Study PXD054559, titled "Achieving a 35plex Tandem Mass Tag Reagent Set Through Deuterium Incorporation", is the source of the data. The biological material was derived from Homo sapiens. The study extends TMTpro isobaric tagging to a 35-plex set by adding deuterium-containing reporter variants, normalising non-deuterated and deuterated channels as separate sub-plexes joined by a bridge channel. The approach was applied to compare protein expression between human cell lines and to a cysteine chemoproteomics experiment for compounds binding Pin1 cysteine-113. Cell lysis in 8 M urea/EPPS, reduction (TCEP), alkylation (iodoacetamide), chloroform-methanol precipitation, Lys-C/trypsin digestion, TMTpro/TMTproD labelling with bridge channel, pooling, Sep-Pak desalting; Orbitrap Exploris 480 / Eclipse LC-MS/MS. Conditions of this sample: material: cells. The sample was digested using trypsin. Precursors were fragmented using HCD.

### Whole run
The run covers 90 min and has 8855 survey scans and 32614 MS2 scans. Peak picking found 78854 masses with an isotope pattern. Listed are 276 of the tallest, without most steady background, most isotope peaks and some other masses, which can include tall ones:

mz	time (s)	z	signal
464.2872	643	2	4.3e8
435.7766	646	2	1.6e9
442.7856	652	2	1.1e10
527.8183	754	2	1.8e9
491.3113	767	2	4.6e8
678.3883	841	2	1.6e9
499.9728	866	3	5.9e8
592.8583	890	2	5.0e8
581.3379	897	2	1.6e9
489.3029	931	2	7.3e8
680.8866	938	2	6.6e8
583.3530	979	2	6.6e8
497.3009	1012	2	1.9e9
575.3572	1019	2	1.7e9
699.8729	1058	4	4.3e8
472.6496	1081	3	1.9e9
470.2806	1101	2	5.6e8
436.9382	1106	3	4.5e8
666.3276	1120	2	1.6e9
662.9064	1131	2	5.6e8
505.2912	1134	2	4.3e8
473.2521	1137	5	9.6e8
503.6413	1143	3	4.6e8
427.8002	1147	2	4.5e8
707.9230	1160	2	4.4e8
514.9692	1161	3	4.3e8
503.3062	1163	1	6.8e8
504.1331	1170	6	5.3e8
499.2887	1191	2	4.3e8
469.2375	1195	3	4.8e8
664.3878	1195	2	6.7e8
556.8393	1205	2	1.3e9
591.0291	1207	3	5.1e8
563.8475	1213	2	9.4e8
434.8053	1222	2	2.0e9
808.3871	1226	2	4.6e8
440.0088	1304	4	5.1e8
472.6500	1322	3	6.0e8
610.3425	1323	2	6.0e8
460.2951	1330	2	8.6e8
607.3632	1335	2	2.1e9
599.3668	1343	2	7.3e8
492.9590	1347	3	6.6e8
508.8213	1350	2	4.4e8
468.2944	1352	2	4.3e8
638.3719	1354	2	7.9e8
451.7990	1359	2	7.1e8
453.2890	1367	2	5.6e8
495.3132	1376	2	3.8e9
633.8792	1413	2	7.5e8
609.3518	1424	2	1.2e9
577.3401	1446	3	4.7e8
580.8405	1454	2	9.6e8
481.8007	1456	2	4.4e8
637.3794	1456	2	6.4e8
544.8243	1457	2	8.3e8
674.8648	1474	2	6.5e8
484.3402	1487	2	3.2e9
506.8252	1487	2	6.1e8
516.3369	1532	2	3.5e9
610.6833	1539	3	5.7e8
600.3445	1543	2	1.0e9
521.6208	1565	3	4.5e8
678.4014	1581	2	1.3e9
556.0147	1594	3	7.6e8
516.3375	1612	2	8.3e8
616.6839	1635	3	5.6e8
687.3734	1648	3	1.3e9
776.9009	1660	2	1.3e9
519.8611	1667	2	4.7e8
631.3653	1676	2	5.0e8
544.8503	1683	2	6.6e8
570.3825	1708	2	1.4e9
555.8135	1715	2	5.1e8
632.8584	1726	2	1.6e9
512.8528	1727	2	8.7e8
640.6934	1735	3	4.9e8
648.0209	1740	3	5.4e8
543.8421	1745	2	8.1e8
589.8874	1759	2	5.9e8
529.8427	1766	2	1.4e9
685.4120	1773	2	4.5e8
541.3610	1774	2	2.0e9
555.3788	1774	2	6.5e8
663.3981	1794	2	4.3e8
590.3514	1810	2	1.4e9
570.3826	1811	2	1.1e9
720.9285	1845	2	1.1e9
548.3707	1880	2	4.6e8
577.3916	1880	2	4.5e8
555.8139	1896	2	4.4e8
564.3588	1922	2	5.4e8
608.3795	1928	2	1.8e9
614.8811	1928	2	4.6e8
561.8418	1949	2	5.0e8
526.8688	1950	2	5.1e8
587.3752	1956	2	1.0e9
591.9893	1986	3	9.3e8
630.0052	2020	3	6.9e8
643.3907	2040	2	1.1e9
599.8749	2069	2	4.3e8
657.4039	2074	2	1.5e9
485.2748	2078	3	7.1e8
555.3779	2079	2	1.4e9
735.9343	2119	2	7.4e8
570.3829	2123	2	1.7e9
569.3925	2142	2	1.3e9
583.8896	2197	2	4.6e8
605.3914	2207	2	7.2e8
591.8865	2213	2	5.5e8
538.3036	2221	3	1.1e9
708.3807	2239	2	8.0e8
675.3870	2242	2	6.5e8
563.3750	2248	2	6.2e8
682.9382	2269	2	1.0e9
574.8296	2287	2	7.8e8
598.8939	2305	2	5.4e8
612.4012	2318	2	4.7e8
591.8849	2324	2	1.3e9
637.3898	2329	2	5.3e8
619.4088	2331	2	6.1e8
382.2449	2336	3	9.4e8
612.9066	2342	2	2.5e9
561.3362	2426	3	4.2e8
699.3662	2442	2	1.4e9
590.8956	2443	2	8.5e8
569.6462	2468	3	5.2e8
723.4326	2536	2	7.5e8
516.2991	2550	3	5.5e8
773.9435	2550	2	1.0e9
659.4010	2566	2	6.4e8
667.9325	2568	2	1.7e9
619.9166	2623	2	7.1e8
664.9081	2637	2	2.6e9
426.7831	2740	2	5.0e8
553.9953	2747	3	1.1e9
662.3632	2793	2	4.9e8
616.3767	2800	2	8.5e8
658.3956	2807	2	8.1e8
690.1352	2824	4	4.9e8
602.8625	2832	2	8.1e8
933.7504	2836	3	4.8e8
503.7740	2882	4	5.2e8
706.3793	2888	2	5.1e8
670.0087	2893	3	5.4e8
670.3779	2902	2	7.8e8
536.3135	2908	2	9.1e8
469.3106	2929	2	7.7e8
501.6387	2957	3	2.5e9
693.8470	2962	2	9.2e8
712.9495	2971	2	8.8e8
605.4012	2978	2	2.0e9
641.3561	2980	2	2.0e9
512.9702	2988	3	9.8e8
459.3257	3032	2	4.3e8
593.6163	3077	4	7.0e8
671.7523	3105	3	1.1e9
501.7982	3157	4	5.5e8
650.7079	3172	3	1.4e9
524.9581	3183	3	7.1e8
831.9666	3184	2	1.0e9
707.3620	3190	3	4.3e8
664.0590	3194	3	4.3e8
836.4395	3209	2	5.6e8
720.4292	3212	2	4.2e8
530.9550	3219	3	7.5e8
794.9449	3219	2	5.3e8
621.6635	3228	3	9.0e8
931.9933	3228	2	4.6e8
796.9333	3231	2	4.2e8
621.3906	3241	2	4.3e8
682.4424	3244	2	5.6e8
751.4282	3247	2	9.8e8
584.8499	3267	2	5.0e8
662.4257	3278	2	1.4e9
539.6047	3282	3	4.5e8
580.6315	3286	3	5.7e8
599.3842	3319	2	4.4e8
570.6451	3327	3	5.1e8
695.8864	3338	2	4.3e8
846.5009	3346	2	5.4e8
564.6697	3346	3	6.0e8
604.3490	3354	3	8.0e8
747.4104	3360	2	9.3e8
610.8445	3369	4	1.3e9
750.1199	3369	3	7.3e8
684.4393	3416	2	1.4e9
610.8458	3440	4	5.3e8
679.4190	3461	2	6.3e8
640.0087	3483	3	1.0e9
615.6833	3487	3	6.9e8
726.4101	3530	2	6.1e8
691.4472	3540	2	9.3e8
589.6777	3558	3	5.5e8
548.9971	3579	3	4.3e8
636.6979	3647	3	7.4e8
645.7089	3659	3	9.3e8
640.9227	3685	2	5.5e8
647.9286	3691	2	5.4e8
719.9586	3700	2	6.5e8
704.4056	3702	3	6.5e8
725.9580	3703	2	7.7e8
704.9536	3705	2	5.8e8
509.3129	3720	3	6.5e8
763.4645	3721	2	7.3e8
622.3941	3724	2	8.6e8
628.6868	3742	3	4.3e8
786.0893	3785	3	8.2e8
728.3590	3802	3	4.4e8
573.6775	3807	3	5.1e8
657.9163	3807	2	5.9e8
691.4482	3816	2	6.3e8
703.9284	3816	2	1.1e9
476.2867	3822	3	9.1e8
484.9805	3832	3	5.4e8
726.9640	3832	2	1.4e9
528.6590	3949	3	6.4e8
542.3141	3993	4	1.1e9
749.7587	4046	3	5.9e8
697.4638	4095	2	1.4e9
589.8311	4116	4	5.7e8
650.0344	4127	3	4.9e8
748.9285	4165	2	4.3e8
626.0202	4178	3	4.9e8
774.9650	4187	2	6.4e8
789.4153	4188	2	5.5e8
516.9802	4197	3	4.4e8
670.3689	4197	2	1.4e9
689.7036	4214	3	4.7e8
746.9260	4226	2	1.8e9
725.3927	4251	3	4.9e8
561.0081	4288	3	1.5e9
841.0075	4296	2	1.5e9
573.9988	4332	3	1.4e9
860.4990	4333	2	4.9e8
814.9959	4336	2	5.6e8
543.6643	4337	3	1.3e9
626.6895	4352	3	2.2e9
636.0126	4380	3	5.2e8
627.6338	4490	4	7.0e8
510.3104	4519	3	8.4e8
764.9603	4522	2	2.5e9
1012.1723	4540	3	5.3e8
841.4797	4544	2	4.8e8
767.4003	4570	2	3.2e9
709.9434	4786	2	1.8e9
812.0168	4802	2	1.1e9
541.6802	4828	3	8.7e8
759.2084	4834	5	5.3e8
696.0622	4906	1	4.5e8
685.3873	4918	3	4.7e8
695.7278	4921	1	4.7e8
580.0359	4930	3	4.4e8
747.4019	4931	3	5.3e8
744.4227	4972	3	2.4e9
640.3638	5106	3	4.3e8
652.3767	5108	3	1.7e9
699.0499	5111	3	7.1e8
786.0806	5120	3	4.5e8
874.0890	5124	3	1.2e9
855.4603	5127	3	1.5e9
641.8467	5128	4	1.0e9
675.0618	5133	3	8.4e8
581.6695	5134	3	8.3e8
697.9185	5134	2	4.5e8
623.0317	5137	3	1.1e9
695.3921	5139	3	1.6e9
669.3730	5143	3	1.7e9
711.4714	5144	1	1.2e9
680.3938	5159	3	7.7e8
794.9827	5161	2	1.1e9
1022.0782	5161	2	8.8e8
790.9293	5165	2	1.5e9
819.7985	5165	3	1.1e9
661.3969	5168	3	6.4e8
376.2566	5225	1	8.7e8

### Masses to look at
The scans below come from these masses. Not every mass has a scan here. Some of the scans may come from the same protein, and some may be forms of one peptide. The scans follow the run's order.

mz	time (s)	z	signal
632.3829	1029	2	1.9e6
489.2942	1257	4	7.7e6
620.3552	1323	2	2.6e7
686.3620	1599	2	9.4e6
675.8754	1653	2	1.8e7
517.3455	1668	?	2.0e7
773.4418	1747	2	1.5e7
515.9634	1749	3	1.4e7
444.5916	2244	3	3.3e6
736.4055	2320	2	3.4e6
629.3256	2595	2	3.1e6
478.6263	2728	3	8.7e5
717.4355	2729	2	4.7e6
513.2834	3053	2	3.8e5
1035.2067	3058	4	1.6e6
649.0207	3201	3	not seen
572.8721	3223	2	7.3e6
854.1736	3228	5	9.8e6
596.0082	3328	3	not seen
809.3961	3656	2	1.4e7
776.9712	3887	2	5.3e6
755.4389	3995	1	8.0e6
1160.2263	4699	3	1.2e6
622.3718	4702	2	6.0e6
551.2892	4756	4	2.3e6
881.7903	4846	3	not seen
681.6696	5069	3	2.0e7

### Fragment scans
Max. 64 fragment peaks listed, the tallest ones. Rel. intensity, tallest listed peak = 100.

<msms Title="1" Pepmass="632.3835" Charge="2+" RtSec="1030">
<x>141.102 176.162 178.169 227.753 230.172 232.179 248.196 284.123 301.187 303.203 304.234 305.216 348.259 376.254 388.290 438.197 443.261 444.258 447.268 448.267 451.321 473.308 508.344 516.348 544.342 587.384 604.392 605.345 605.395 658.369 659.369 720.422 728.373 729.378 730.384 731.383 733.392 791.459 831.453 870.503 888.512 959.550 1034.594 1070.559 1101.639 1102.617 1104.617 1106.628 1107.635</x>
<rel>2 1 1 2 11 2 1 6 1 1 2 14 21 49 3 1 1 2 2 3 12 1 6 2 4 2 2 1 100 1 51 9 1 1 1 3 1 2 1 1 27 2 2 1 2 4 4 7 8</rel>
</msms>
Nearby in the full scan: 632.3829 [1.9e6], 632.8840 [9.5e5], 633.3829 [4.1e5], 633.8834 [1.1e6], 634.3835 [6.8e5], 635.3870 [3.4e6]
Peptide call: [+304.2071]-APADPGK[+304.2071]
How sure: 0.99
Peak identities:
- 605.395: y3
- 659.369: b4
- 376.254: b1
- 888.512: y6
- 348.259: a1
- 305.216: intact tag
- 451.321: y1
- 720.422: y4
- 284.123: PAD internal
- 508.344: y2
- 544.342: b3
- 587.384: y3-H2O
- 791.459: y5
- 516.348: a3
- 870.503: y6-H2O
- 473.308: b2
- 438.197: PADPG internal

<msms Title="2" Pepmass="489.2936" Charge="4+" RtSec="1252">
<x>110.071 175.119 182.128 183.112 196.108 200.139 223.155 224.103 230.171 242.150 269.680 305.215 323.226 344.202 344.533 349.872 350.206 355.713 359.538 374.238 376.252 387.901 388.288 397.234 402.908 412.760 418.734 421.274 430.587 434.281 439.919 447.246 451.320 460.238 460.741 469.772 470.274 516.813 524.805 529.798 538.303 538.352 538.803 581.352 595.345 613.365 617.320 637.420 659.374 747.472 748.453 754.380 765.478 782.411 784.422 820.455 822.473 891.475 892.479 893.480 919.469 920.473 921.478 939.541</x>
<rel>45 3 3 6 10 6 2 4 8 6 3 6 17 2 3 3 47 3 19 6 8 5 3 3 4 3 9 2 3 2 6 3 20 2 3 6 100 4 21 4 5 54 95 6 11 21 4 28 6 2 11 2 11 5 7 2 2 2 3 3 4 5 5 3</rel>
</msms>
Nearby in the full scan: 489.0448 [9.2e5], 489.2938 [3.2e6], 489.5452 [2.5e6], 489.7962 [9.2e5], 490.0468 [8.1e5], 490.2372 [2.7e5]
Peptide call: [+304.2071]-DPEAFLVIQVSK[+304.2071]
How sure: 0.40
Runners-up: [+304.2071]-DPEAFLVQIVSK[+304.2071] 0.35
The order of two neighbouring residues is in doubt.
Peak identities, taking the likeliest candidate:
- 538.352: y2
- 637.420: y3
- 451.320: y1
- 765.478: y4
- 748.453: y4-NH3
- 374.238: y4-H2O^2+
- 305.215: intact tag
- 269.680: y2^2+
- 747.472: y4-H2O

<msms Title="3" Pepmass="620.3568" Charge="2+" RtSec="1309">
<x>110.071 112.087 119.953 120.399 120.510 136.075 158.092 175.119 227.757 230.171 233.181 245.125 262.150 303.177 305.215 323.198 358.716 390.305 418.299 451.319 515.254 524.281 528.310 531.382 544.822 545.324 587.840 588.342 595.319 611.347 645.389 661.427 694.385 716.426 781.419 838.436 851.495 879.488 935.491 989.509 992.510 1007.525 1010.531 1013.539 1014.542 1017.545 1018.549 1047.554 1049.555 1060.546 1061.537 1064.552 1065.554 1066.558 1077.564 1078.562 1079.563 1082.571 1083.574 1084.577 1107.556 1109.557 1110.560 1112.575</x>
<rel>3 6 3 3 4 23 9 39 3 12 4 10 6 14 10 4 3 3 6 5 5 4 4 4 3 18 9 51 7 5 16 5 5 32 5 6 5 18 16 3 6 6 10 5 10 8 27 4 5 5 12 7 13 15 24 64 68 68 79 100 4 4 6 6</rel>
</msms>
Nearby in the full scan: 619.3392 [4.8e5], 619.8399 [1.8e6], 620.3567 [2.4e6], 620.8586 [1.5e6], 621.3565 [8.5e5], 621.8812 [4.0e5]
Peptide call: [+304.2071]-PGSVAYVSR
How sure: 0.99
Peak identities:
- 175.119: y1
- 716.426: b5
- 136.075: imm Y
- 879.488: b6
- 645.389: b4
- 305.215: intact tag
- 245.125: y2-NH3
- 158.092: y1-NH3
- 595.319: y5
- 262.150: y2
- 838.436: y8
- 112.087: imm R-NH3
- 611.347: prec-H2O^2+
- 781.419: y7
- 694.385: y6
- 851.495: a6
- 528.310: b3-H2O
- 524.281: y4

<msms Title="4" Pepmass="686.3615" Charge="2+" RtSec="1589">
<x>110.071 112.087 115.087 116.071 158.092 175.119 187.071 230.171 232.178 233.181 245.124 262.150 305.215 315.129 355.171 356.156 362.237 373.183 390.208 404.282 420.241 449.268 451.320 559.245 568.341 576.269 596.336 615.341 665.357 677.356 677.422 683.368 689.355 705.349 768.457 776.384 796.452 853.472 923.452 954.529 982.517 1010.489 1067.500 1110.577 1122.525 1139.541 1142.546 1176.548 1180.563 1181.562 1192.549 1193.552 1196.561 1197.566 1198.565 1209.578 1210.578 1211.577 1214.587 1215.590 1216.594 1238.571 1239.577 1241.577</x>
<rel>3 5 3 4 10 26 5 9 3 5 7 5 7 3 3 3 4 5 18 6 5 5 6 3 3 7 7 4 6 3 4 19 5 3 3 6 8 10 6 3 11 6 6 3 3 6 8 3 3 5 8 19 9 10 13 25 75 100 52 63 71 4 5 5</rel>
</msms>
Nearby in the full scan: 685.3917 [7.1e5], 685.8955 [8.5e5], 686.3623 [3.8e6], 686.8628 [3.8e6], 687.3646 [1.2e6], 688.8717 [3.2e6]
Peptide call: [+304.2071]-GSFSLGEQSR
How sure: 0.99
Peak identities:
- 175.119: y1
- 683.368: b4
- 390.208: y3
- 982.517: b7
- 158.092: y1-NH3
- 853.472: b6
- 796.452: b5
- 305.215: intact tag
- 576.269: y5
- 245.124: y2-NH3
- 596.336: b3
- 665.357: b4-H2O
- 923.452: y8
- 776.384: y7
- 1010.489: y9
- 689.355: y6
- 373.183: y3-NH3
- 262.150: y2
- 112.087: imm R-NH3
- 449.268: b2
- 362.237: b1
- 677.356: prec-H2O^2+
- 559.245: y5-NH3
- 315.129: GEQ internal
- 768.457: a5
- 1110.577: b8
- 568.341: a3

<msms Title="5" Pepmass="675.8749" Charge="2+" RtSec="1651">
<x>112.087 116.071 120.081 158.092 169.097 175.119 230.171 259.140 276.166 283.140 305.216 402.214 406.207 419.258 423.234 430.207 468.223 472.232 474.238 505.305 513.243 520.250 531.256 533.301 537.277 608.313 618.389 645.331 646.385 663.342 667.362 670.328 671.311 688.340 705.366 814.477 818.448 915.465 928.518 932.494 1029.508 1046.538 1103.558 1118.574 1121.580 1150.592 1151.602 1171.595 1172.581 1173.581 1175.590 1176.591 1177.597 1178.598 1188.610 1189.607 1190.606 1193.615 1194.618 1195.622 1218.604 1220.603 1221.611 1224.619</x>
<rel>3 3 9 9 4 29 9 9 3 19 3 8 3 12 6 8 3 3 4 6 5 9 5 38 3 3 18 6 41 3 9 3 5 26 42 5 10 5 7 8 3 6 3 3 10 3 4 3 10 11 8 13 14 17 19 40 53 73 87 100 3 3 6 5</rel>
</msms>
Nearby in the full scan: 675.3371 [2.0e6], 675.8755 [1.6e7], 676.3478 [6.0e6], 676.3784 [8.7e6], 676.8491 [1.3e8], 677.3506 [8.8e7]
Peptide call: [+304.2071]-NNIPANFTR
How sure: 0.99
Peak identities:
- 705.366: y6
- 646.385: b3
- 533.301: b2
- 175.119: y1
- 688.340: y6-NH3
- 283.140: PAN internal
- 618.389: a3
- 419.258: b1
- 818.448: y7
- 520.250: y4-NH3
- 259.140: y2-NH3
- 158.092: y1-NH3
- 120.081: imm F
- 667.362: prec-NH3^2+
- 932.494: y8
- 430.207: PANF internal
- 928.518: b6
- 423.234: y3
- 505.305: a2
- 915.465: y8-NH3
- 814.477: b5
- 531.256: PANFT internal
- 406.207: y3-NH3
- 276.166: y2
- 112.087: imm R-NH3
- 537.277: y4
- 305.216: intact tag
- 608.313: y5

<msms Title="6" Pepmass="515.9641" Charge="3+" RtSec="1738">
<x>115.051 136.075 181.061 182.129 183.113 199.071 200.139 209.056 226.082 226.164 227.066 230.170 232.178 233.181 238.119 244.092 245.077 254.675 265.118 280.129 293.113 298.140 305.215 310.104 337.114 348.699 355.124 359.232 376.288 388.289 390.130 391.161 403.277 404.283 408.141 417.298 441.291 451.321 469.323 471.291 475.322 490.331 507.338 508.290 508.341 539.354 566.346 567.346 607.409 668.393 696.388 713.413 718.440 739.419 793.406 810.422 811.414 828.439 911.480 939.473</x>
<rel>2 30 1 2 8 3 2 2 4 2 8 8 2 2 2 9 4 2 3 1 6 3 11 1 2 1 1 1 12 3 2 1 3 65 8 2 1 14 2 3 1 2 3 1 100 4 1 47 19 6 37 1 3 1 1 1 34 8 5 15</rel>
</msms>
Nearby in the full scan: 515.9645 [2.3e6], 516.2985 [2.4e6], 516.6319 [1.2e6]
Peptide call: [+304.2071]-VYEDQVGK[+304.2071]
How sure: 0.99
Peak identities:
- 508.341: y2
- 404.283: b1
- 567.346: b2
- 696.388: b3
- 811.414: b4
- 136.075: imm Y
- 607.409: y3
- 939.473: b5
- 451.321: y1
- 376.288: a1
- 305.215: intact tag
- 244.092: DQ internal
- 227.066: ED-H2O internal
- 408.141: YED internal
- 668.393: a3
- 293.113: YE internal
- 911.480: a5
- 245.077: ED internal
- 539.354: a2
- 718.440: y4-NH3
- 265.118: YE-CO internal
- 226.164: y1^2+
- 390.130: YED-H2O internal
- 254.675: y2^2+
- 490.331: y2-H2O
- 793.406: b4-H2O

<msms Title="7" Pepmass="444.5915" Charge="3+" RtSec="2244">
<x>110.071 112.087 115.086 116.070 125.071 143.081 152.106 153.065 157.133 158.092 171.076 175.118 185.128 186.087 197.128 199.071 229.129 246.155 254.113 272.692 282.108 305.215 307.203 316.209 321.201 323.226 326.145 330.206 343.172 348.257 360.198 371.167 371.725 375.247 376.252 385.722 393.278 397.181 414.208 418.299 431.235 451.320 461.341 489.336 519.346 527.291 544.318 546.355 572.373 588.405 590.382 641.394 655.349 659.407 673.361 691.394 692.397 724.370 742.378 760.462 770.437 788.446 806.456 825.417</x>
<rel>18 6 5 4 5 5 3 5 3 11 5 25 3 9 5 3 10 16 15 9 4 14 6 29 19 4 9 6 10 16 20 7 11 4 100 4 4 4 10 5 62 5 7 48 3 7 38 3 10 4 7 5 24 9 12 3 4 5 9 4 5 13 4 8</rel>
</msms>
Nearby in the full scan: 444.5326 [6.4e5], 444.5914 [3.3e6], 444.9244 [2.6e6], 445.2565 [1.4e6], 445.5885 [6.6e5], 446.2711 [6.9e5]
Peptide call: [+304.2071]-ALTS[-18.0106]ELANAR
How sure: 0.90
Peak identities:
- 376.252: b1
- 431.235: y4
- 489.336: b2
- 544.318: y5
- 175.118: y1
- 655.349: y6-H2O
- 360.198: y3
- 246.155: y2
- 348.257: a1
- 305.215: intact tag
- 788.446: b5
- 673.361: y6
- 158.092: y1-NH3
- 414.208: y4-NH3
- 572.373: b3-H2O
- 343.172: y3-NH3
- 229.129: y2-NH3
- 742.378: y7
- 186.087: AN internal
- 659.407: b4
- 825.417: y8-H2O
- 461.341: a2
- 527.291: y5-NH3
- 590.382: b3
- 112.087: imm R-NH3
- 171.076: TS[-18.0106] internal
- 153.065: TS[-18.0106]-H2O internal
- 724.370: y7-H2O
- 770.437: b5-H2O
- 641.394: b4-H2O
- 143.081: TS[-18.0106]-CO internal
- 157.133: LA-CO internal
- 185.128: LA internal
- 199.071: S[-18.0106]E internal

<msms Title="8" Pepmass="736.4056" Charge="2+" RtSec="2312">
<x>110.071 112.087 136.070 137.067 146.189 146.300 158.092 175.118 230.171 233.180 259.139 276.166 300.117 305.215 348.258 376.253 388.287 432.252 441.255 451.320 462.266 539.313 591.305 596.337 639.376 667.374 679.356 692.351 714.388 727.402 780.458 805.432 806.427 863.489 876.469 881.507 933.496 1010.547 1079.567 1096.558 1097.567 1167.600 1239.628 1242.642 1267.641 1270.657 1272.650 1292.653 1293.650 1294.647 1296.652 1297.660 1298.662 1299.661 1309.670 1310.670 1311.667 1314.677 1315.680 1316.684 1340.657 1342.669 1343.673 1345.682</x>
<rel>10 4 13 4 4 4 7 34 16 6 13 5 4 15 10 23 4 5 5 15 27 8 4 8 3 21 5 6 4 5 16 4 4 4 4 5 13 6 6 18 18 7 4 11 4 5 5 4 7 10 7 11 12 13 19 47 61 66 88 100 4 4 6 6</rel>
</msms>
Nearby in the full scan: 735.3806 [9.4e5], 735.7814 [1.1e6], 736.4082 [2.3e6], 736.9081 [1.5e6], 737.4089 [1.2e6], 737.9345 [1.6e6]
Peptide call: [+304.2071]-AYGALTESVTR
How sure: 0.99
Peak identities:
- 175.118: y1
- 462.266: y4
- 376.253: b1
- 667.374: b4
- 1097.567: b8
- 1096.558: y10
- 780.458: b5
- 305.215: intact tag
- 933.496: y9
- 259.139: y2-NH3
- 348.258: a1
- 596.337: b3
- 539.313: b2
- 158.092: y1-NH3
- 1010.547: b7
- 1079.567: b8-H2O
- 692.351: y6
- 881.507: b6
- 276.166: y2
- 727.402: prec-H2O^2+
- 112.087: imm R-NH3
- 876.469: y8
- 591.305: y5
- 863.489: b6-H2O
- 805.432: y7
- 639.376: a4

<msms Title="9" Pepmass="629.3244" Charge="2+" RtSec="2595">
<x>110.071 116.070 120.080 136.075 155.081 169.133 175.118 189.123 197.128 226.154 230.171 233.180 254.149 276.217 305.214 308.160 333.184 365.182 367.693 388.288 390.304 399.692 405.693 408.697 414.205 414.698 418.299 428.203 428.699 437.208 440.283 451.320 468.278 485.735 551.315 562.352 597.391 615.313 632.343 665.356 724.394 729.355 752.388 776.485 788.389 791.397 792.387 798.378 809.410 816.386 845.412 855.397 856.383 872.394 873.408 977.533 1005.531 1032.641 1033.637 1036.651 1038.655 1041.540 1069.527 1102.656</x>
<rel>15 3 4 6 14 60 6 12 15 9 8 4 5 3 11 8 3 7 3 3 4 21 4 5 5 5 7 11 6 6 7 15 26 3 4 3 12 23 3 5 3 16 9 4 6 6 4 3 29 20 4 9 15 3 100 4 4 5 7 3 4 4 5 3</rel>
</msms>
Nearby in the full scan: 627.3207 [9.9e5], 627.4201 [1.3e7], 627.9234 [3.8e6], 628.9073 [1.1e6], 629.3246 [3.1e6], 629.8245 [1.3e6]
Peptide call: [+304.2071]-YM[+15.9949]NSGPVVA
How sure: 0.99
Peak identities:
- 873.408: b5
- 809.410: b5-CH4SO
- 468.278: b1
- 615.313: b2
- 816.386: b4
- 729.355: b3
- 856.383: b5-NH3
- 189.123: y2
- 305.214: intact tag
- 855.397: b5-H2O
- 752.388: b4-CH4SO
- 440.283: a1
- 136.075: imm Y
- 788.389: a4
- 254.149: GPV internal
- 665.356: b3-CH4SO
- 1069.527: b7
- 1041.540: a7
- 1005.531: b7-CH4SO
- 551.315: b2-CH4SO
- 845.412: a5
- 798.378: b4-H2O

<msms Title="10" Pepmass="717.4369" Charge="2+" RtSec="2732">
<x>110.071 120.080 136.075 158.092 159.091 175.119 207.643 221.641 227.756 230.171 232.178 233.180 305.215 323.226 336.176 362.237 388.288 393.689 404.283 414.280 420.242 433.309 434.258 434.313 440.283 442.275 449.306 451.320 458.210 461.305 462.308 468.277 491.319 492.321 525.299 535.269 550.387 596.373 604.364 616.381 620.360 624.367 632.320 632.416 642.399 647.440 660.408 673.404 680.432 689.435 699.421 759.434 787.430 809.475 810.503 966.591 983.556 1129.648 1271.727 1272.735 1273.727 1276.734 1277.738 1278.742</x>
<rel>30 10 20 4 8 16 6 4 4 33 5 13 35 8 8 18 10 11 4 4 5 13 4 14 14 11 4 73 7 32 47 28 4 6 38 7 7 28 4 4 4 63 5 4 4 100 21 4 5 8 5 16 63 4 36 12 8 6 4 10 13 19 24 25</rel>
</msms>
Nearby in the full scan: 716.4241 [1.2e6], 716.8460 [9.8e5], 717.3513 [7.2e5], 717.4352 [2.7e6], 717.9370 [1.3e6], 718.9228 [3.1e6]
Peptide call: [+304.2071]-YGVYPVK[+304.2071]
How sure: 0.99
Peak identities:
- 647.440: y3
- 451.320: y1
- 624.367: b3
- 787.430: b4
- 525.299: b2
- 810.503: y4
- 305.215: intact tag
- 468.277: b1
- 596.373: a3
- 136.075: imm Y
- 759.434: a4
- 440.283: a1
- 433.309: y1-H2O
- 966.591: y6
- 983.556: b6
- 550.387: y2

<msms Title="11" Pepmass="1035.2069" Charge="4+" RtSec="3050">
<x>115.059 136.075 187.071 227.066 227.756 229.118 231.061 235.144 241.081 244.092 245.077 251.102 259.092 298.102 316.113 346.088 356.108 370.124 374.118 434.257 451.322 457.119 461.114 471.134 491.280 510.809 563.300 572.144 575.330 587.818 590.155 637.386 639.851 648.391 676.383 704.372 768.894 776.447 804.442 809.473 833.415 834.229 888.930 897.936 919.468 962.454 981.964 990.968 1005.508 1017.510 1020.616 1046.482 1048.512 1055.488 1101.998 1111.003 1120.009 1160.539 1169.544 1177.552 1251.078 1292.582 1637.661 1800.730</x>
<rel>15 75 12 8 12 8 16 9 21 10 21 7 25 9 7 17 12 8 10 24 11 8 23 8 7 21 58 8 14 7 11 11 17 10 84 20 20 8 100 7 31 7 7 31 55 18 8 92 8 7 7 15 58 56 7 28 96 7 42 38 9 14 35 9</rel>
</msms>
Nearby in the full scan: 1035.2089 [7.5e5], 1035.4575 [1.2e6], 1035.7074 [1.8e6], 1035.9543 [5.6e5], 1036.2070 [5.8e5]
Peptide call: [+304.2071]-EIQDEEDDDDYVEEGEEEEEEEEGGLRGEK[+304.2071]
How sure: 0.98
Peak identities:
- 1120.009: y17^2+
- 136.075: imm Y
- 1048.512: b6
- 1055.488: y16^2+
- 919.468: b5
- 833.415: y12^2+
- 897.936: y13^2+
- 1111.003: y17-H2O^2+
- 259.092: EE internal
- 434.257: b1
- 461.114: DDDD internal
- 241.081: EE-H2O internal
- 245.077: DE internal
- 510.809: y7^2+
- 768.894: y11^2+
- 704.372: y10^2+
- 962.454: y14^2+
- 639.851: y9^2+
- 346.088: DDD internal
- 231.061: DD internal
- 1046.482: y16-H2O^2+
- 575.330: y8^2+
- 356.108: DEE-H2O internal
- 187.071: EG internal
- 637.386: y3
- 451.322: y1
- 374.118: DEE internal
- 244.092: QD internal
- 298.102: EEG-H2O internal
- 229.118: VE internal
- 227.066: DE-H2O internal
- 316.113: EEG internal
- 888.930: y13-H2O^2+
- 1020.616: y7

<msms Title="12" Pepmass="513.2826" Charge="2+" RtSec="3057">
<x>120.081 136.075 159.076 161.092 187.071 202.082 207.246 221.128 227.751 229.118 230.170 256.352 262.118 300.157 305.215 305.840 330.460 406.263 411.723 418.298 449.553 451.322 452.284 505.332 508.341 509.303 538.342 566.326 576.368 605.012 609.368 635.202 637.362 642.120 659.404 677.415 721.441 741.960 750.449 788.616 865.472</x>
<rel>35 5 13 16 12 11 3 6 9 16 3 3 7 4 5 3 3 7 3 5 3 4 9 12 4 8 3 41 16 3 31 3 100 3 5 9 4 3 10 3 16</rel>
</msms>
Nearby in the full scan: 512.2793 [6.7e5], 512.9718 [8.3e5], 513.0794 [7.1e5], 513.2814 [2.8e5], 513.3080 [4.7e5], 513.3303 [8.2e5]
Peptide call: [+304.2071]-FGGALDAA
How sure: 0.98
Peak identities:
- 637.362: b4
- 566.326: b3
- 120.081: imm F
- 609.368: a4
- 229.118: LD internal
- 865.472: b6
- 161.092: y2
- 159.076: DA-CO internal
- 187.071: DA internal
- 750.449: b5
- 452.284: b1
- 509.303: b2
- 305.215: intact tag
- 300.157: ALD internal

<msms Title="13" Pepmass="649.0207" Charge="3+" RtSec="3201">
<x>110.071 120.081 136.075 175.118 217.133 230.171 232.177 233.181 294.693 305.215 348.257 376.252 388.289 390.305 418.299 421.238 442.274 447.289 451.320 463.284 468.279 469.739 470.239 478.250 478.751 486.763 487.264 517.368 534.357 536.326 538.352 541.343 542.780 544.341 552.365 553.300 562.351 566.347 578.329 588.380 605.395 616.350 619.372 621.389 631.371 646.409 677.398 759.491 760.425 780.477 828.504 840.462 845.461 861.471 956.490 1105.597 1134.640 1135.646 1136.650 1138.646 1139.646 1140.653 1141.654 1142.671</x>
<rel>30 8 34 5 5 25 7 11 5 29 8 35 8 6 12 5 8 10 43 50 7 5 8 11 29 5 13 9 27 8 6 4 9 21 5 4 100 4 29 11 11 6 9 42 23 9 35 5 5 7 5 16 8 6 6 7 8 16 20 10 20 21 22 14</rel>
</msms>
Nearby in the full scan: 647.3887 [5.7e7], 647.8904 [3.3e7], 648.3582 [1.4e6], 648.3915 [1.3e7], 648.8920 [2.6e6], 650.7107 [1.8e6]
Peptide call: [+304.2071]-AAMVYPFTGDHK[+304.2071]
How sure: 0.99
Peak identities:
- 451.320: y1
- 677.398: b4
- 376.252: b1
- 136.075: imm Y
- 110.071: imm H
- 305.215: intact tag
- 578.329: b3
- 840.462: b5
- 588.380: y2
- 447.289: b2
- 348.257: a1
- 120.081: imm F
- 1105.597: y7
- 861.471: y5
- 294.693: y2^2+
- 760.425: y4
- 553.300: y7^2+

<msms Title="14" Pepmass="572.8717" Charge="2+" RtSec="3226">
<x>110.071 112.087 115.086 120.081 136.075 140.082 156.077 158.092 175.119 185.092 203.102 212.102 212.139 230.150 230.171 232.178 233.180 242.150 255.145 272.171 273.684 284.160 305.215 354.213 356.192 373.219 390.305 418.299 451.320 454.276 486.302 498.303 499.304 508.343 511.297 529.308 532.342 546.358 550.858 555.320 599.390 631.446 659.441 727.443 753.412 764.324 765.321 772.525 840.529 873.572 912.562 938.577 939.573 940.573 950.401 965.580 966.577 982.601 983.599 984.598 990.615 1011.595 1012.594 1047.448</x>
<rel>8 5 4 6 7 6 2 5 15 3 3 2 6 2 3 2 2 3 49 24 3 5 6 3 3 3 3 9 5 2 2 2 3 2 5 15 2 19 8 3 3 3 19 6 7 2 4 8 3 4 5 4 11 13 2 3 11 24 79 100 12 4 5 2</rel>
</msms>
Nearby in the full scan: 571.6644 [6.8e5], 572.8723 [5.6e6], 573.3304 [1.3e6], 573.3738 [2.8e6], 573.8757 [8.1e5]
Peptide call: [+304.2071]-LQILTPR
How sure: 0.99
Peak identities:
- 255.145: y2-NH3
- 272.171: y2
- 659.441: b3
- 546.358: b2
- 175.119: y1
- 418.299: b1
- 772.525: b4
- 727.443: y6
- 305.215: intact tag
- 158.092: y1-NH3
- 112.087: imm R-NH3
- 873.572: b5
- 373.219: y3
- 356.192: y3-NH3
- 599.390: y5
- 631.446: a3
- 390.305: a1
- 486.302: y4

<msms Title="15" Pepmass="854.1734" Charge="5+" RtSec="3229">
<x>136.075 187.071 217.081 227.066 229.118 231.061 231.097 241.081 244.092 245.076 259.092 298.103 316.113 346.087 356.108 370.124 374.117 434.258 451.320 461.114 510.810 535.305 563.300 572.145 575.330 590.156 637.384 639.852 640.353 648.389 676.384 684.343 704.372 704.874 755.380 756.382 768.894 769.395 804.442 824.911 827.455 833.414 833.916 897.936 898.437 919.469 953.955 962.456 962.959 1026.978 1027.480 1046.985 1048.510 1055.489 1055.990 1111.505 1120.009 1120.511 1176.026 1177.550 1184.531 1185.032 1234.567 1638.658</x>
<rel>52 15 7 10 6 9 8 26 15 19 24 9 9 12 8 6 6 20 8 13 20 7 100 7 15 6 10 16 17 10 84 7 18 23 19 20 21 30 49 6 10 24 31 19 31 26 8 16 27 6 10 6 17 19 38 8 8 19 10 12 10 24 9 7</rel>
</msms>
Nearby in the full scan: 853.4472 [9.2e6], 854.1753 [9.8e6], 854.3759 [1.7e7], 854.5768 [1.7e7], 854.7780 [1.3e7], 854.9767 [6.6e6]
Compared with scan 11, the neutral mass is about 129.03 Da heavier. The peaks in common include that scan's y9^2+, y10^2+, y11^2+, y12^2+, y13^2+, y14^2+, y16^2+ and y17^2+. Shifted by that mass: scan 11's b5 to 1048.510 (b6 here), b6 to 1177.550 (b7 here).
Peptide call: [+304.2071]-EEIQDEEDDDDYVEEGEEEEEEEEGGLRGEK[+304.2071]
How sure: 0.99
Peak identities:
- 563.300: b2
- 676.384: b3
- 136.075: imm Y
- 804.442: b4
- 1055.990: y16^2+ isotope
- 898.437: y13^2+ isotope
- 833.916: y12^2+ isotope
- 769.395: y11^2+ isotope
- 962.959: y14^2+ isotope
- 241.081: EE-H2O internal
- 919.469: b5
- 1185.032: y18^2+ isotope
- 833.414: y12^2+
- 259.092: EE internal
- 704.874: y10^2+ isotope
- 768.894: y11^2+
- 510.810: y7^2+
- 434.258: b1
- 1055.489: y16^2+
- 245.076: DE internal
- 1120.511: y17^2+ isotope
- 897.936: y13^2+
- 704.372: y10^2+
- 640.353: y9^2+ isotope
- 1048.510: b6
- 962.456: y14^2+
- 639.852: y9^2+
- 187.071: EG internal
- 244.092: QD internal
- 575.330: y8^2+
- 461.114: DDDD internal
- 346.087: DDD internal
- 1177.550: b7
- 648.389: a3
- 1027.480: y15^2+ isotope
- 227.066: DE-H2O internal
- 1176.026: y18-NH3^2+
- 637.384: y3
- 1184.531: y18^2+
- 231.061: DD internal
- 316.113: EEG internal
- 298.103: EEG-H2O internal
- 356.108: DEE-H2O internal
- 231.097: EE-CO internal
- 451.320: y1
- 1120.009: y17^2+
- 1111.505: y17-NH3^2+
- 535.305: a2
- 217.081: DE-CO internal
- 229.118: VE internal
- 1046.985: y16-NH3^2+
- 1026.978: y15^2+
- 374.117: DEE internal

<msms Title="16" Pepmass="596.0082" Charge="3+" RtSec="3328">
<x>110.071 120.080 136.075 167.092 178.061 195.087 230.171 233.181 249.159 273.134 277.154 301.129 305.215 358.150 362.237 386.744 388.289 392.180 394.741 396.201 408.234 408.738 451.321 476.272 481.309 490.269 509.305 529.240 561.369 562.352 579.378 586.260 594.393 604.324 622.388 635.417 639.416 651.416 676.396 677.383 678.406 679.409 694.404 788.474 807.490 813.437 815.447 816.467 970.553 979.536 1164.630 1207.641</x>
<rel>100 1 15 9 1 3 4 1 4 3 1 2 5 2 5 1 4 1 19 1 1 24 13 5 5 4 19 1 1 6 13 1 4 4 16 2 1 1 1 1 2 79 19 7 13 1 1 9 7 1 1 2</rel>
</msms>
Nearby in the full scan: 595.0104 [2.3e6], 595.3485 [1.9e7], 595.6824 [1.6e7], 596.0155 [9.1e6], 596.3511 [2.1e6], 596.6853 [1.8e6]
Peptide call: [+304.2071]-GFIGHYLDQK[+304.2071]
How sure: 0.99
Peak identities:
- 110.071: imm H
- 679.409: b4
- 408.738: b5^2+
- 694.404: y3
- 509.305: b2
- 622.388: b3
- 136.075: imm Y
- 451.321: y1
- 579.378: y2
- 807.490: y4
- 816.467: b5
- 167.092: GH-CO internal
- 788.474: a5
- 970.553: y5
- 562.352: y2-NH3
- 305.215: intact tag
- 481.309: a2
- 362.237: b1
- 490.269: b6^2+
- 594.393: a3
- 249.159: YL-CO internal
- 604.324: b8^2+
- 195.087: GH internal
- 273.134: HY-CO internal
- 358.150: GHY internal
- 301.129: HY internal
- 1207.641: b8
- 120.080: imm F
- 561.369: y2-H2O
- 1164.630: y7
- 277.154: YL internal
- 979.536: b6
- 676.396: y3-H2O
- 651.416: a4
- 529.240: HYLD internal
- 677.383: y3-NH3
- 392.180: YLD internal

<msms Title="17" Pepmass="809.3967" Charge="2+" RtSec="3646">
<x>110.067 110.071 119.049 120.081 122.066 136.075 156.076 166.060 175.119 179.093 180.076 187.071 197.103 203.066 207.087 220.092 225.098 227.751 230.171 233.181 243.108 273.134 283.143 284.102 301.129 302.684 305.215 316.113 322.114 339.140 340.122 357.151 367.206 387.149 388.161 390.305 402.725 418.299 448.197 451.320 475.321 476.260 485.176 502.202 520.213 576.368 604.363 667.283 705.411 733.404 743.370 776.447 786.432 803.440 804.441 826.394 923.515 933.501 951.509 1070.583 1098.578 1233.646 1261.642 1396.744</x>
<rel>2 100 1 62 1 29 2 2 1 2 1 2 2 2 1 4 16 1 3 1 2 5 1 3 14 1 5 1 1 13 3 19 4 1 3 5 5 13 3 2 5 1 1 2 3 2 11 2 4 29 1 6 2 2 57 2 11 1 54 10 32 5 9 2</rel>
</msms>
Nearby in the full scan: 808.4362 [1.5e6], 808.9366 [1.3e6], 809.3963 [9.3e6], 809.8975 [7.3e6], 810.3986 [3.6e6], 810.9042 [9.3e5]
Peptide call: [+304.2071]-LGEEAFFYHSN
How sure: 0.99
Peak identities:
- 110.071: imm H
- 120.081: imm F
- 804.441: b5
- 951.509: b6
- 1098.578: b7
- 136.075: imm Y
- 733.404: b4
- 357.151: y3
- 225.098: HS internal
- 301.129: YH internal
- 339.140: y3-H2O
- 418.299: b1
- 923.515: a6
- 604.363: b3
- 1070.583: a7
- 1261.642: b8
- 776.447: a5
- 273.134: YH-CO internal
- 1233.646: a8
- 475.321: b2
- 390.305: a1
- 305.215: intact tag
- 705.411: a4
- 220.092: y2
- 388.161: YHS internal
- 520.213: y4
- 340.122: y3-NH3
- 448.197: FYH internal
- 502.202: y4-H2O
- 197.103: HS-CO internal
- 576.368: a3
- 667.283: y5
- 203.066: y2-NH3
- 786.432: b5-H2O
- 187.071: GE internal
- 387.149: GEEA internal
- 316.113: GEE internal
- 207.087: HS-H2O internal
- 933.501: b6-H2O
- 743.370: b10^2+

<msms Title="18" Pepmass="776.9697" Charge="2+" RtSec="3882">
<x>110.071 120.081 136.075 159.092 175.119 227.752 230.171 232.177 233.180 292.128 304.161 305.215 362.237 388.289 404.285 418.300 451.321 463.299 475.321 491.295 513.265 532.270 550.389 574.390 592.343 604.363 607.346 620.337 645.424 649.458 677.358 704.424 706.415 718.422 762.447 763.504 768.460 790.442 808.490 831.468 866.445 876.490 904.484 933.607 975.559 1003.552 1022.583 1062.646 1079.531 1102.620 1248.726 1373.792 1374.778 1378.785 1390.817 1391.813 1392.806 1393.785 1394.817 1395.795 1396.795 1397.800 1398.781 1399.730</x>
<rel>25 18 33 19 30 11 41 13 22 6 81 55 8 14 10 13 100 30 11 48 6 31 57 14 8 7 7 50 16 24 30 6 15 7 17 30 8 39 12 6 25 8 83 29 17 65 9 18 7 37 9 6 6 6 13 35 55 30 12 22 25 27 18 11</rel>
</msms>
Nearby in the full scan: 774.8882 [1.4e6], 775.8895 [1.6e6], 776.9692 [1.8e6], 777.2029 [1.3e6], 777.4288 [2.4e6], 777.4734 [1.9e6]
Peptide call: [+304.2071]-WEGLNVVK[+304.2071]
How sure: 0.99
Peak identities:
- 451.321: y1
- 904.484: b5
- 1003.552: b6
- 550.389: y2
- 305.215: intact tag
- 620.337: b2
- 491.295: b1
- 790.442: b4
- 1102.620: b7
- 763.504: y4
- 677.358: b3
- 463.299: a1
- 933.607: y6
- 649.458: y3
- 159.092: imm W
- 1062.646: y7
- 975.559: a6
- 762.447: a4
- 592.343: a2
- 768.460: prec-NH3^2+
- 876.490: a5

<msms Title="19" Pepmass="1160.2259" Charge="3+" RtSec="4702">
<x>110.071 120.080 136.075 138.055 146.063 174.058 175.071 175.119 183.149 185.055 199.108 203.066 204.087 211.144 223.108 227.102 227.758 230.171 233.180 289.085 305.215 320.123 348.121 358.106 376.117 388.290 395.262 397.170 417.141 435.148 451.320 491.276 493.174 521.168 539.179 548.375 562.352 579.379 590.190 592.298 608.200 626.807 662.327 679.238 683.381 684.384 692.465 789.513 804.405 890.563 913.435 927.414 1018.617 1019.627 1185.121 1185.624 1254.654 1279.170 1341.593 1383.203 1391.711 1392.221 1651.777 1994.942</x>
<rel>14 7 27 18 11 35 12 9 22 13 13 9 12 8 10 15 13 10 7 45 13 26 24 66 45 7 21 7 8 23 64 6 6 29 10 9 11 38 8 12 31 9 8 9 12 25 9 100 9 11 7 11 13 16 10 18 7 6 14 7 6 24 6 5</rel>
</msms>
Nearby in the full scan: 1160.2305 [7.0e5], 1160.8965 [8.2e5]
Peptide call: [+42.0106]-MDSYSAPESTPSASSRPEDYFIGATPLQK[+304.2071]
How sure: 0.90
Peak identities:
- 789.513: y4
- 358.106: b3-H2O
- 451.320: y1
- 376.117: b3
- 289.085: b2
- 579.379: y2
- 174.058: b1
- 608.200: b5-H2O
- 521.168: b4-H2O
- 136.075: imm Y
- 348.121: a3
- 183.149: PL-CO internal
- 395.262: y4^2+
- 1019.627: y7 isotope
- 227.102: PE internal
- 305.215: intact tag
- 199.108: TP internal
- 185.055: DS-H2O internal
- 1018.617: y7
- 175.071: SS internal
- 890.563: y5
- 146.063: a1
- 562.352: y2-NH3
- 539.179: b4
- 679.238: b6-H2O
- 692.465: y3
- 203.066: DS internal
- 211.144: PL internal
- 120.080: imm F
- 1383.203: y23-NH3^2+
- 1391.711: y23^2+

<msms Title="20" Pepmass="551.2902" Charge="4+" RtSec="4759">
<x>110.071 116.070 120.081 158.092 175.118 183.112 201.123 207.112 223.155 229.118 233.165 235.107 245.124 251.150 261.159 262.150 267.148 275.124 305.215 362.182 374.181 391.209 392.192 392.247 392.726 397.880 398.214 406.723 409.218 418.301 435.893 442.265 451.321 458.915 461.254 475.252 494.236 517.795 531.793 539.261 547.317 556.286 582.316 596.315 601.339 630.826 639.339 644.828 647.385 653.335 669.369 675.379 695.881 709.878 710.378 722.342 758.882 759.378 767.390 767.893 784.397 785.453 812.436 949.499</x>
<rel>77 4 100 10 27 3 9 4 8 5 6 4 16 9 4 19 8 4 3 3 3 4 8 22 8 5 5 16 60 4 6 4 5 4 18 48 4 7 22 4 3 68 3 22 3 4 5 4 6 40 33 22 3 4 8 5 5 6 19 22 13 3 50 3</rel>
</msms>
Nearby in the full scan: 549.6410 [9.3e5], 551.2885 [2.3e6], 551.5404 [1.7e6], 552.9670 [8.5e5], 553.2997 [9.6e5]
Peptide call: [+304.2071]-SPWHHIENLDLFFSR
How sure: 0.99
Peak identities:
- 120.081: imm F
- 110.071: imm H
- 556.286: y4
- 409.218: y3
- 812.436: b4
- 475.252: b5^2+
- 653.335: b8^2+
- 669.369: y5
- 175.118: y1
- 596.315: b7^2+
- 767.893: b10^2+ isotope
- 531.793: b6^2+
- 675.379: b3
- 392.247: b1
- 767.390: b10^2+
- 262.150: y2
- 406.723: b4^2+
- 245.124: y2-NH3
- 784.397: y6
- 158.092: y1-NH3
- 201.123: LD-CO internal
- 251.150: HI internal
- 223.155: HI-CO internal
- 392.192: y3-NH3
- 647.385: a3
- 435.893: b8^3+
- 759.378: b10-NH3^2+ isotope
- 233.165: LF-CO internal
- 229.118: LD internal
- 398.214: b7^3+ isotope
- 397.880: b7^3+
- 758.882: b10-NH3^2+
- 494.236: HIEN internal
- 207.112: FS-CO internal
- 275.124: HH internal
- 391.209: y3-H2O
- 709.878: b9^2+
- 235.107: FS internal
- 539.261: y4-NH3
- 261.159: LF internal
- 644.828: b8-NH3^2+
- 305.215: intact tag
- 949.499: b5

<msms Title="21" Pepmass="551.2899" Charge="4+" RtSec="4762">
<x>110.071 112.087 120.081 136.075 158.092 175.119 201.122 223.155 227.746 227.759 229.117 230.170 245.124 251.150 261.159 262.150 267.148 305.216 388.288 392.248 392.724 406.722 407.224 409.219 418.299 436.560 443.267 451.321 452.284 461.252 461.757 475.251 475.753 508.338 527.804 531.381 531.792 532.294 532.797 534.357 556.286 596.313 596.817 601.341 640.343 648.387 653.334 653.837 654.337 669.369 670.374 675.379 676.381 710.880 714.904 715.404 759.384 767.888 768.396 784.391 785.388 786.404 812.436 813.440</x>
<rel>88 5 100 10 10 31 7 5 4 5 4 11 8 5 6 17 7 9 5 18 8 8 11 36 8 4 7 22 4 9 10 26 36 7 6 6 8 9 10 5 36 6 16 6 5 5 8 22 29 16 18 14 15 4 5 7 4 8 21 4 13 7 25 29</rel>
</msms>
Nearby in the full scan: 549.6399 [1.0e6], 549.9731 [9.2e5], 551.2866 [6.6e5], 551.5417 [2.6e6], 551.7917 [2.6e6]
Same precursor as scan 20 and at about the same time. The peaks in common include scan 20's b7^2+, b8^2+, y1, y2, y3, y4, y5 and y6.
Peptide call: [+304.2071]-SPWHHIENLDLFFSR
How sure: 0.99
Peak identities:
- 120.081: imm F
- 110.071: imm H
- 556.286: y4
- 409.219: y3
- 175.119: y1
- 475.251: b5^2+
- 812.436: b4
- 392.248: b1
- 262.150: y2
- 669.369: y5
- 675.379: b3
- 532.797: b6^2+ 2nd isotope
- 158.092: y1-NH3
- 532.294: b6^2+ isotope
- 305.216: intact tag
- 406.722: b4^2+
- 245.124: y2-NH3
- 531.792: b6^2+
- 653.334: b8^2+
- 201.122: LD-CO internal
- 596.313: b7^2+
- 261.159: LF internal
- 112.087: imm R-NH3
- 251.150: HI internal
- 223.155: HI-CO internal
- 784.391: y6
- 229.117: LD internal

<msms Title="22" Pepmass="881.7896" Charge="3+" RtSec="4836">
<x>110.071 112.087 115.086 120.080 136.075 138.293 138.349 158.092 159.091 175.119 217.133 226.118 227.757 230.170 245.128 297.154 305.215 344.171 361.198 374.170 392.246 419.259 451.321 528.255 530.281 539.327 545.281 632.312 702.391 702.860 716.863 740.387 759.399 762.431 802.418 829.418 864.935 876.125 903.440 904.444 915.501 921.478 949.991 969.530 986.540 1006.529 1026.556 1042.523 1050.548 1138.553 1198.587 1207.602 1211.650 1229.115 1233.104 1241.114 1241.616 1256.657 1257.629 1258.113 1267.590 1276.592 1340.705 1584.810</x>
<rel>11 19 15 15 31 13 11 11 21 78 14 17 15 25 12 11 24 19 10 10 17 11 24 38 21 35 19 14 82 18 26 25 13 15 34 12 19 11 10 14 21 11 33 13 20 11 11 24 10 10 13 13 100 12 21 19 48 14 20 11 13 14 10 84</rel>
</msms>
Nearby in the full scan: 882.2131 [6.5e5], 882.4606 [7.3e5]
Peptide call: [+304.2071]-SFSNYRPFEPQALGLSPSWR
How sure: 0.99
Peak identities:
- 1211.650: y11
- 1584.810: y14
- 175.119: y1
- 528.255: y4-NH3
- 802.418: y7
- 949.991: b14^2+
- 136.075: imm Y
- 716.863: b9^2+
- 740.387: b4
- 1042.523: b6-NH3
- 305.215: intact tag
- 915.501: y8
- 530.281: b6^2+
- 159.091: imm W
- 986.540: y9
- 112.087: imm R-NH3
- 344.171: y2-NH3
- 864.935: b12^2+
- 545.281: y4
- 226.118: PQ internal
- 392.246: b1
- 120.080: imm F
- 632.312: y5
- 217.133: PF-CO internal
- 829.418: b11^2+
- 245.128: PF internal
- 1006.529: b15^2+
- 297.154: PQA internal
- 921.478: b13^2+
- 876.125: prec-NH3^3+
- 158.092: y1-NH3
- 1340.705: y12
- 903.440: b5
- 361.198: y2
- 374.170: PFE internal

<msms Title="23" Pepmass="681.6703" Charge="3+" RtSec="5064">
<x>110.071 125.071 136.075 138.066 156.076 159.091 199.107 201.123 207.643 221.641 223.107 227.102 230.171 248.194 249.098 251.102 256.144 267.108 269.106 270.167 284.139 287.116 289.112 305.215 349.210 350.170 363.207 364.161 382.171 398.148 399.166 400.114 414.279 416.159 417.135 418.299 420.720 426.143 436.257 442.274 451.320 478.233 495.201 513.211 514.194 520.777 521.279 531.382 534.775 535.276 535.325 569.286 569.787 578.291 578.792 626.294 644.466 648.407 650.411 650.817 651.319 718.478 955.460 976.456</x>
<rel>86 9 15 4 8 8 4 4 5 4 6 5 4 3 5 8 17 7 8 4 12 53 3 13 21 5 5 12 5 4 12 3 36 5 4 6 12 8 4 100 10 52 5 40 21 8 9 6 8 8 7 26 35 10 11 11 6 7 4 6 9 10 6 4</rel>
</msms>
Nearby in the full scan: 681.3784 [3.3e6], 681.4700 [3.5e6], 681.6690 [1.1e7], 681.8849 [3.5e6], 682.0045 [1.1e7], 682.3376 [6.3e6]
Peptide call: [+304.2071]-HPWDDISYVLPEHM
How sure: 0.99
Peak identities:
- 442.274: b1
- 110.071: imm H
- 287.116: y2
- 478.233: b5^2+
- 513.211: y4
- 414.279: a1
- 569.787: b7-H2O^2+ isotope
- 569.286: b7-H2O^2+
- 514.194: PWDD internal
- 256.144: PW-CO internal
- 136.075: imm Y
- 305.215: intact tag
- 420.720: b4^2+
- 364.161: PEH internal
- 284.139: PW internal
- 399.166: PWD internal
- 578.792: b7^2+ isotope
- 626.294: y5
- 578.291: b7^2+
- 651.319: b8-H2O^2+ isotope
- 159.091: imm W
- 535.276: b6^2+ isotope
- 251.102: SY internal
- 534.775: b6^2+
- 269.106: y2-H2O
- 267.108: EH internal
- 223.107: SY-CO internal
- 955.460: b5
- 650.817: b8-H2O^2+
- 363.207: b3^2+
- 416.159: y3
- 495.201: y4-H2O
- 249.098: EH-H2O internal
- 227.102: PE internal
- 350.170: SYV internal
- 221.641: b1^2+
- 270.167: b2^2+
- 398.148: y3-H2O
- 199.107: PE-CO internal
- 201.123: IS internal

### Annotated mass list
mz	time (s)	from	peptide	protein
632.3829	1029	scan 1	[+304.2071]-APADPGK[+304.2071]	PLK1
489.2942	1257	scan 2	[+304.2071]-DPEAFLVIQVSK[+304.2071] (only a guess)	-
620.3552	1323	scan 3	[+304.2071]-PGSVAYVSR	ACLY
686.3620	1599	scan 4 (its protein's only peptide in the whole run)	[+304.2071]-GSFSLGEQSR	DCAF11 (rests on one peptide)
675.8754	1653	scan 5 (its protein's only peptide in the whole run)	[+304.2071]-NNIPANFTR	FYTTD1 (rests on one peptide)
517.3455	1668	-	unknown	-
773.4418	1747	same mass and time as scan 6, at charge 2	[+304.2071]-VYEDQVGK[+304.2071]	EMC1
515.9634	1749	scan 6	[+304.2071]-VYEDQVGK[+304.2071]	EMC1
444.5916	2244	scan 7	[+304.2071]-ALTS[-18.0106]ELANAR	MSN
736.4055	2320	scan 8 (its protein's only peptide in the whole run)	[+304.2071]-AYGALTESVTR	MAP3K3 (rests on one peptide)
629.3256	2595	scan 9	[+304.2071]-YM[+15.9949]NSGPVVA	NME2 (or a close relative)
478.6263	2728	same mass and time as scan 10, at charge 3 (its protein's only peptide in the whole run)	[+304.2071]-YGVYPVK[+304.2071]	ZNF738 (rests on one peptide)
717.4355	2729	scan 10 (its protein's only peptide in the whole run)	[+304.2071]-YGVYPVK[+304.2071]	ZNF738 (rests on one peptide)
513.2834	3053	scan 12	[+304.2071]-FGGALDAA	ACLY
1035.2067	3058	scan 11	[+304.2071]-EIQDEEDDDDYVEEGEEEEEEEEGGLRGEK[+304.2071]	ANP32E
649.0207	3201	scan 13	[+304.2071]-AAMVYPFTGDHK[+304.2071]	ACLY
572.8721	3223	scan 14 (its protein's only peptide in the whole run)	[+304.2071]-LQILTPR	ZNF185 (rests on one peptide)
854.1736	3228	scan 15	[+304.2071]-EEIQDEEDDDDYVEEGEEEEEEEEGGLRGEK[+304.2071]	ANP32E
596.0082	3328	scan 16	[+304.2071]-GFIGHYLDQK[+304.2071]	ACLY
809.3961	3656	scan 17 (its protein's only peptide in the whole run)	[+304.2071]-LGEEAFFYHSN	THYN1 (rests on one peptide)
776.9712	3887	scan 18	[+304.2071]-WEGLNVVK[+304.2071]	NME2 (or a close relative)
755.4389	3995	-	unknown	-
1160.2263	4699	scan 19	[+42.0106]-MDSYSAPESTPSASSRPEDYFIGATPLQK[+304.2071]	CENPL
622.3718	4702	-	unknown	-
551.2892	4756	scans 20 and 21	[+304.2071]-SPWHHIENLDLFFSR	ATG9A
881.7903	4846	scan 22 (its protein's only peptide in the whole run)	[+304.2071]-SFSNYRPFEPQALGLSPSWR	SEPHS2 (rests on one peptide)
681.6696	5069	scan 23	[+304.2071]-HPWDDISYVLPEHM	ACLY

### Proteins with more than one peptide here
- Scans 3, 12, 13, 16 and 23: 5 peptides of ATP-citrate synthase (ACLY, P53396). These scans cover residues 527-538, 654-662, 935-942, 1068-1077 and 1086-1099 of its 1101 residues.
- Scans 9 and 18: 2 peptides of Nucleoside diphosphate kinase B (NME2, P22392). These scans cover residues 67-75 and 78-85 of its 152 residues. Each could also come from a close relative.
- Scans 11 and 15: 2 peptides of Acidic leucine-rich nuclear phosphoprotein 32 family member E (ANP32E, Q9BTT0). These scans cover residues 224-254 of its 268 residues.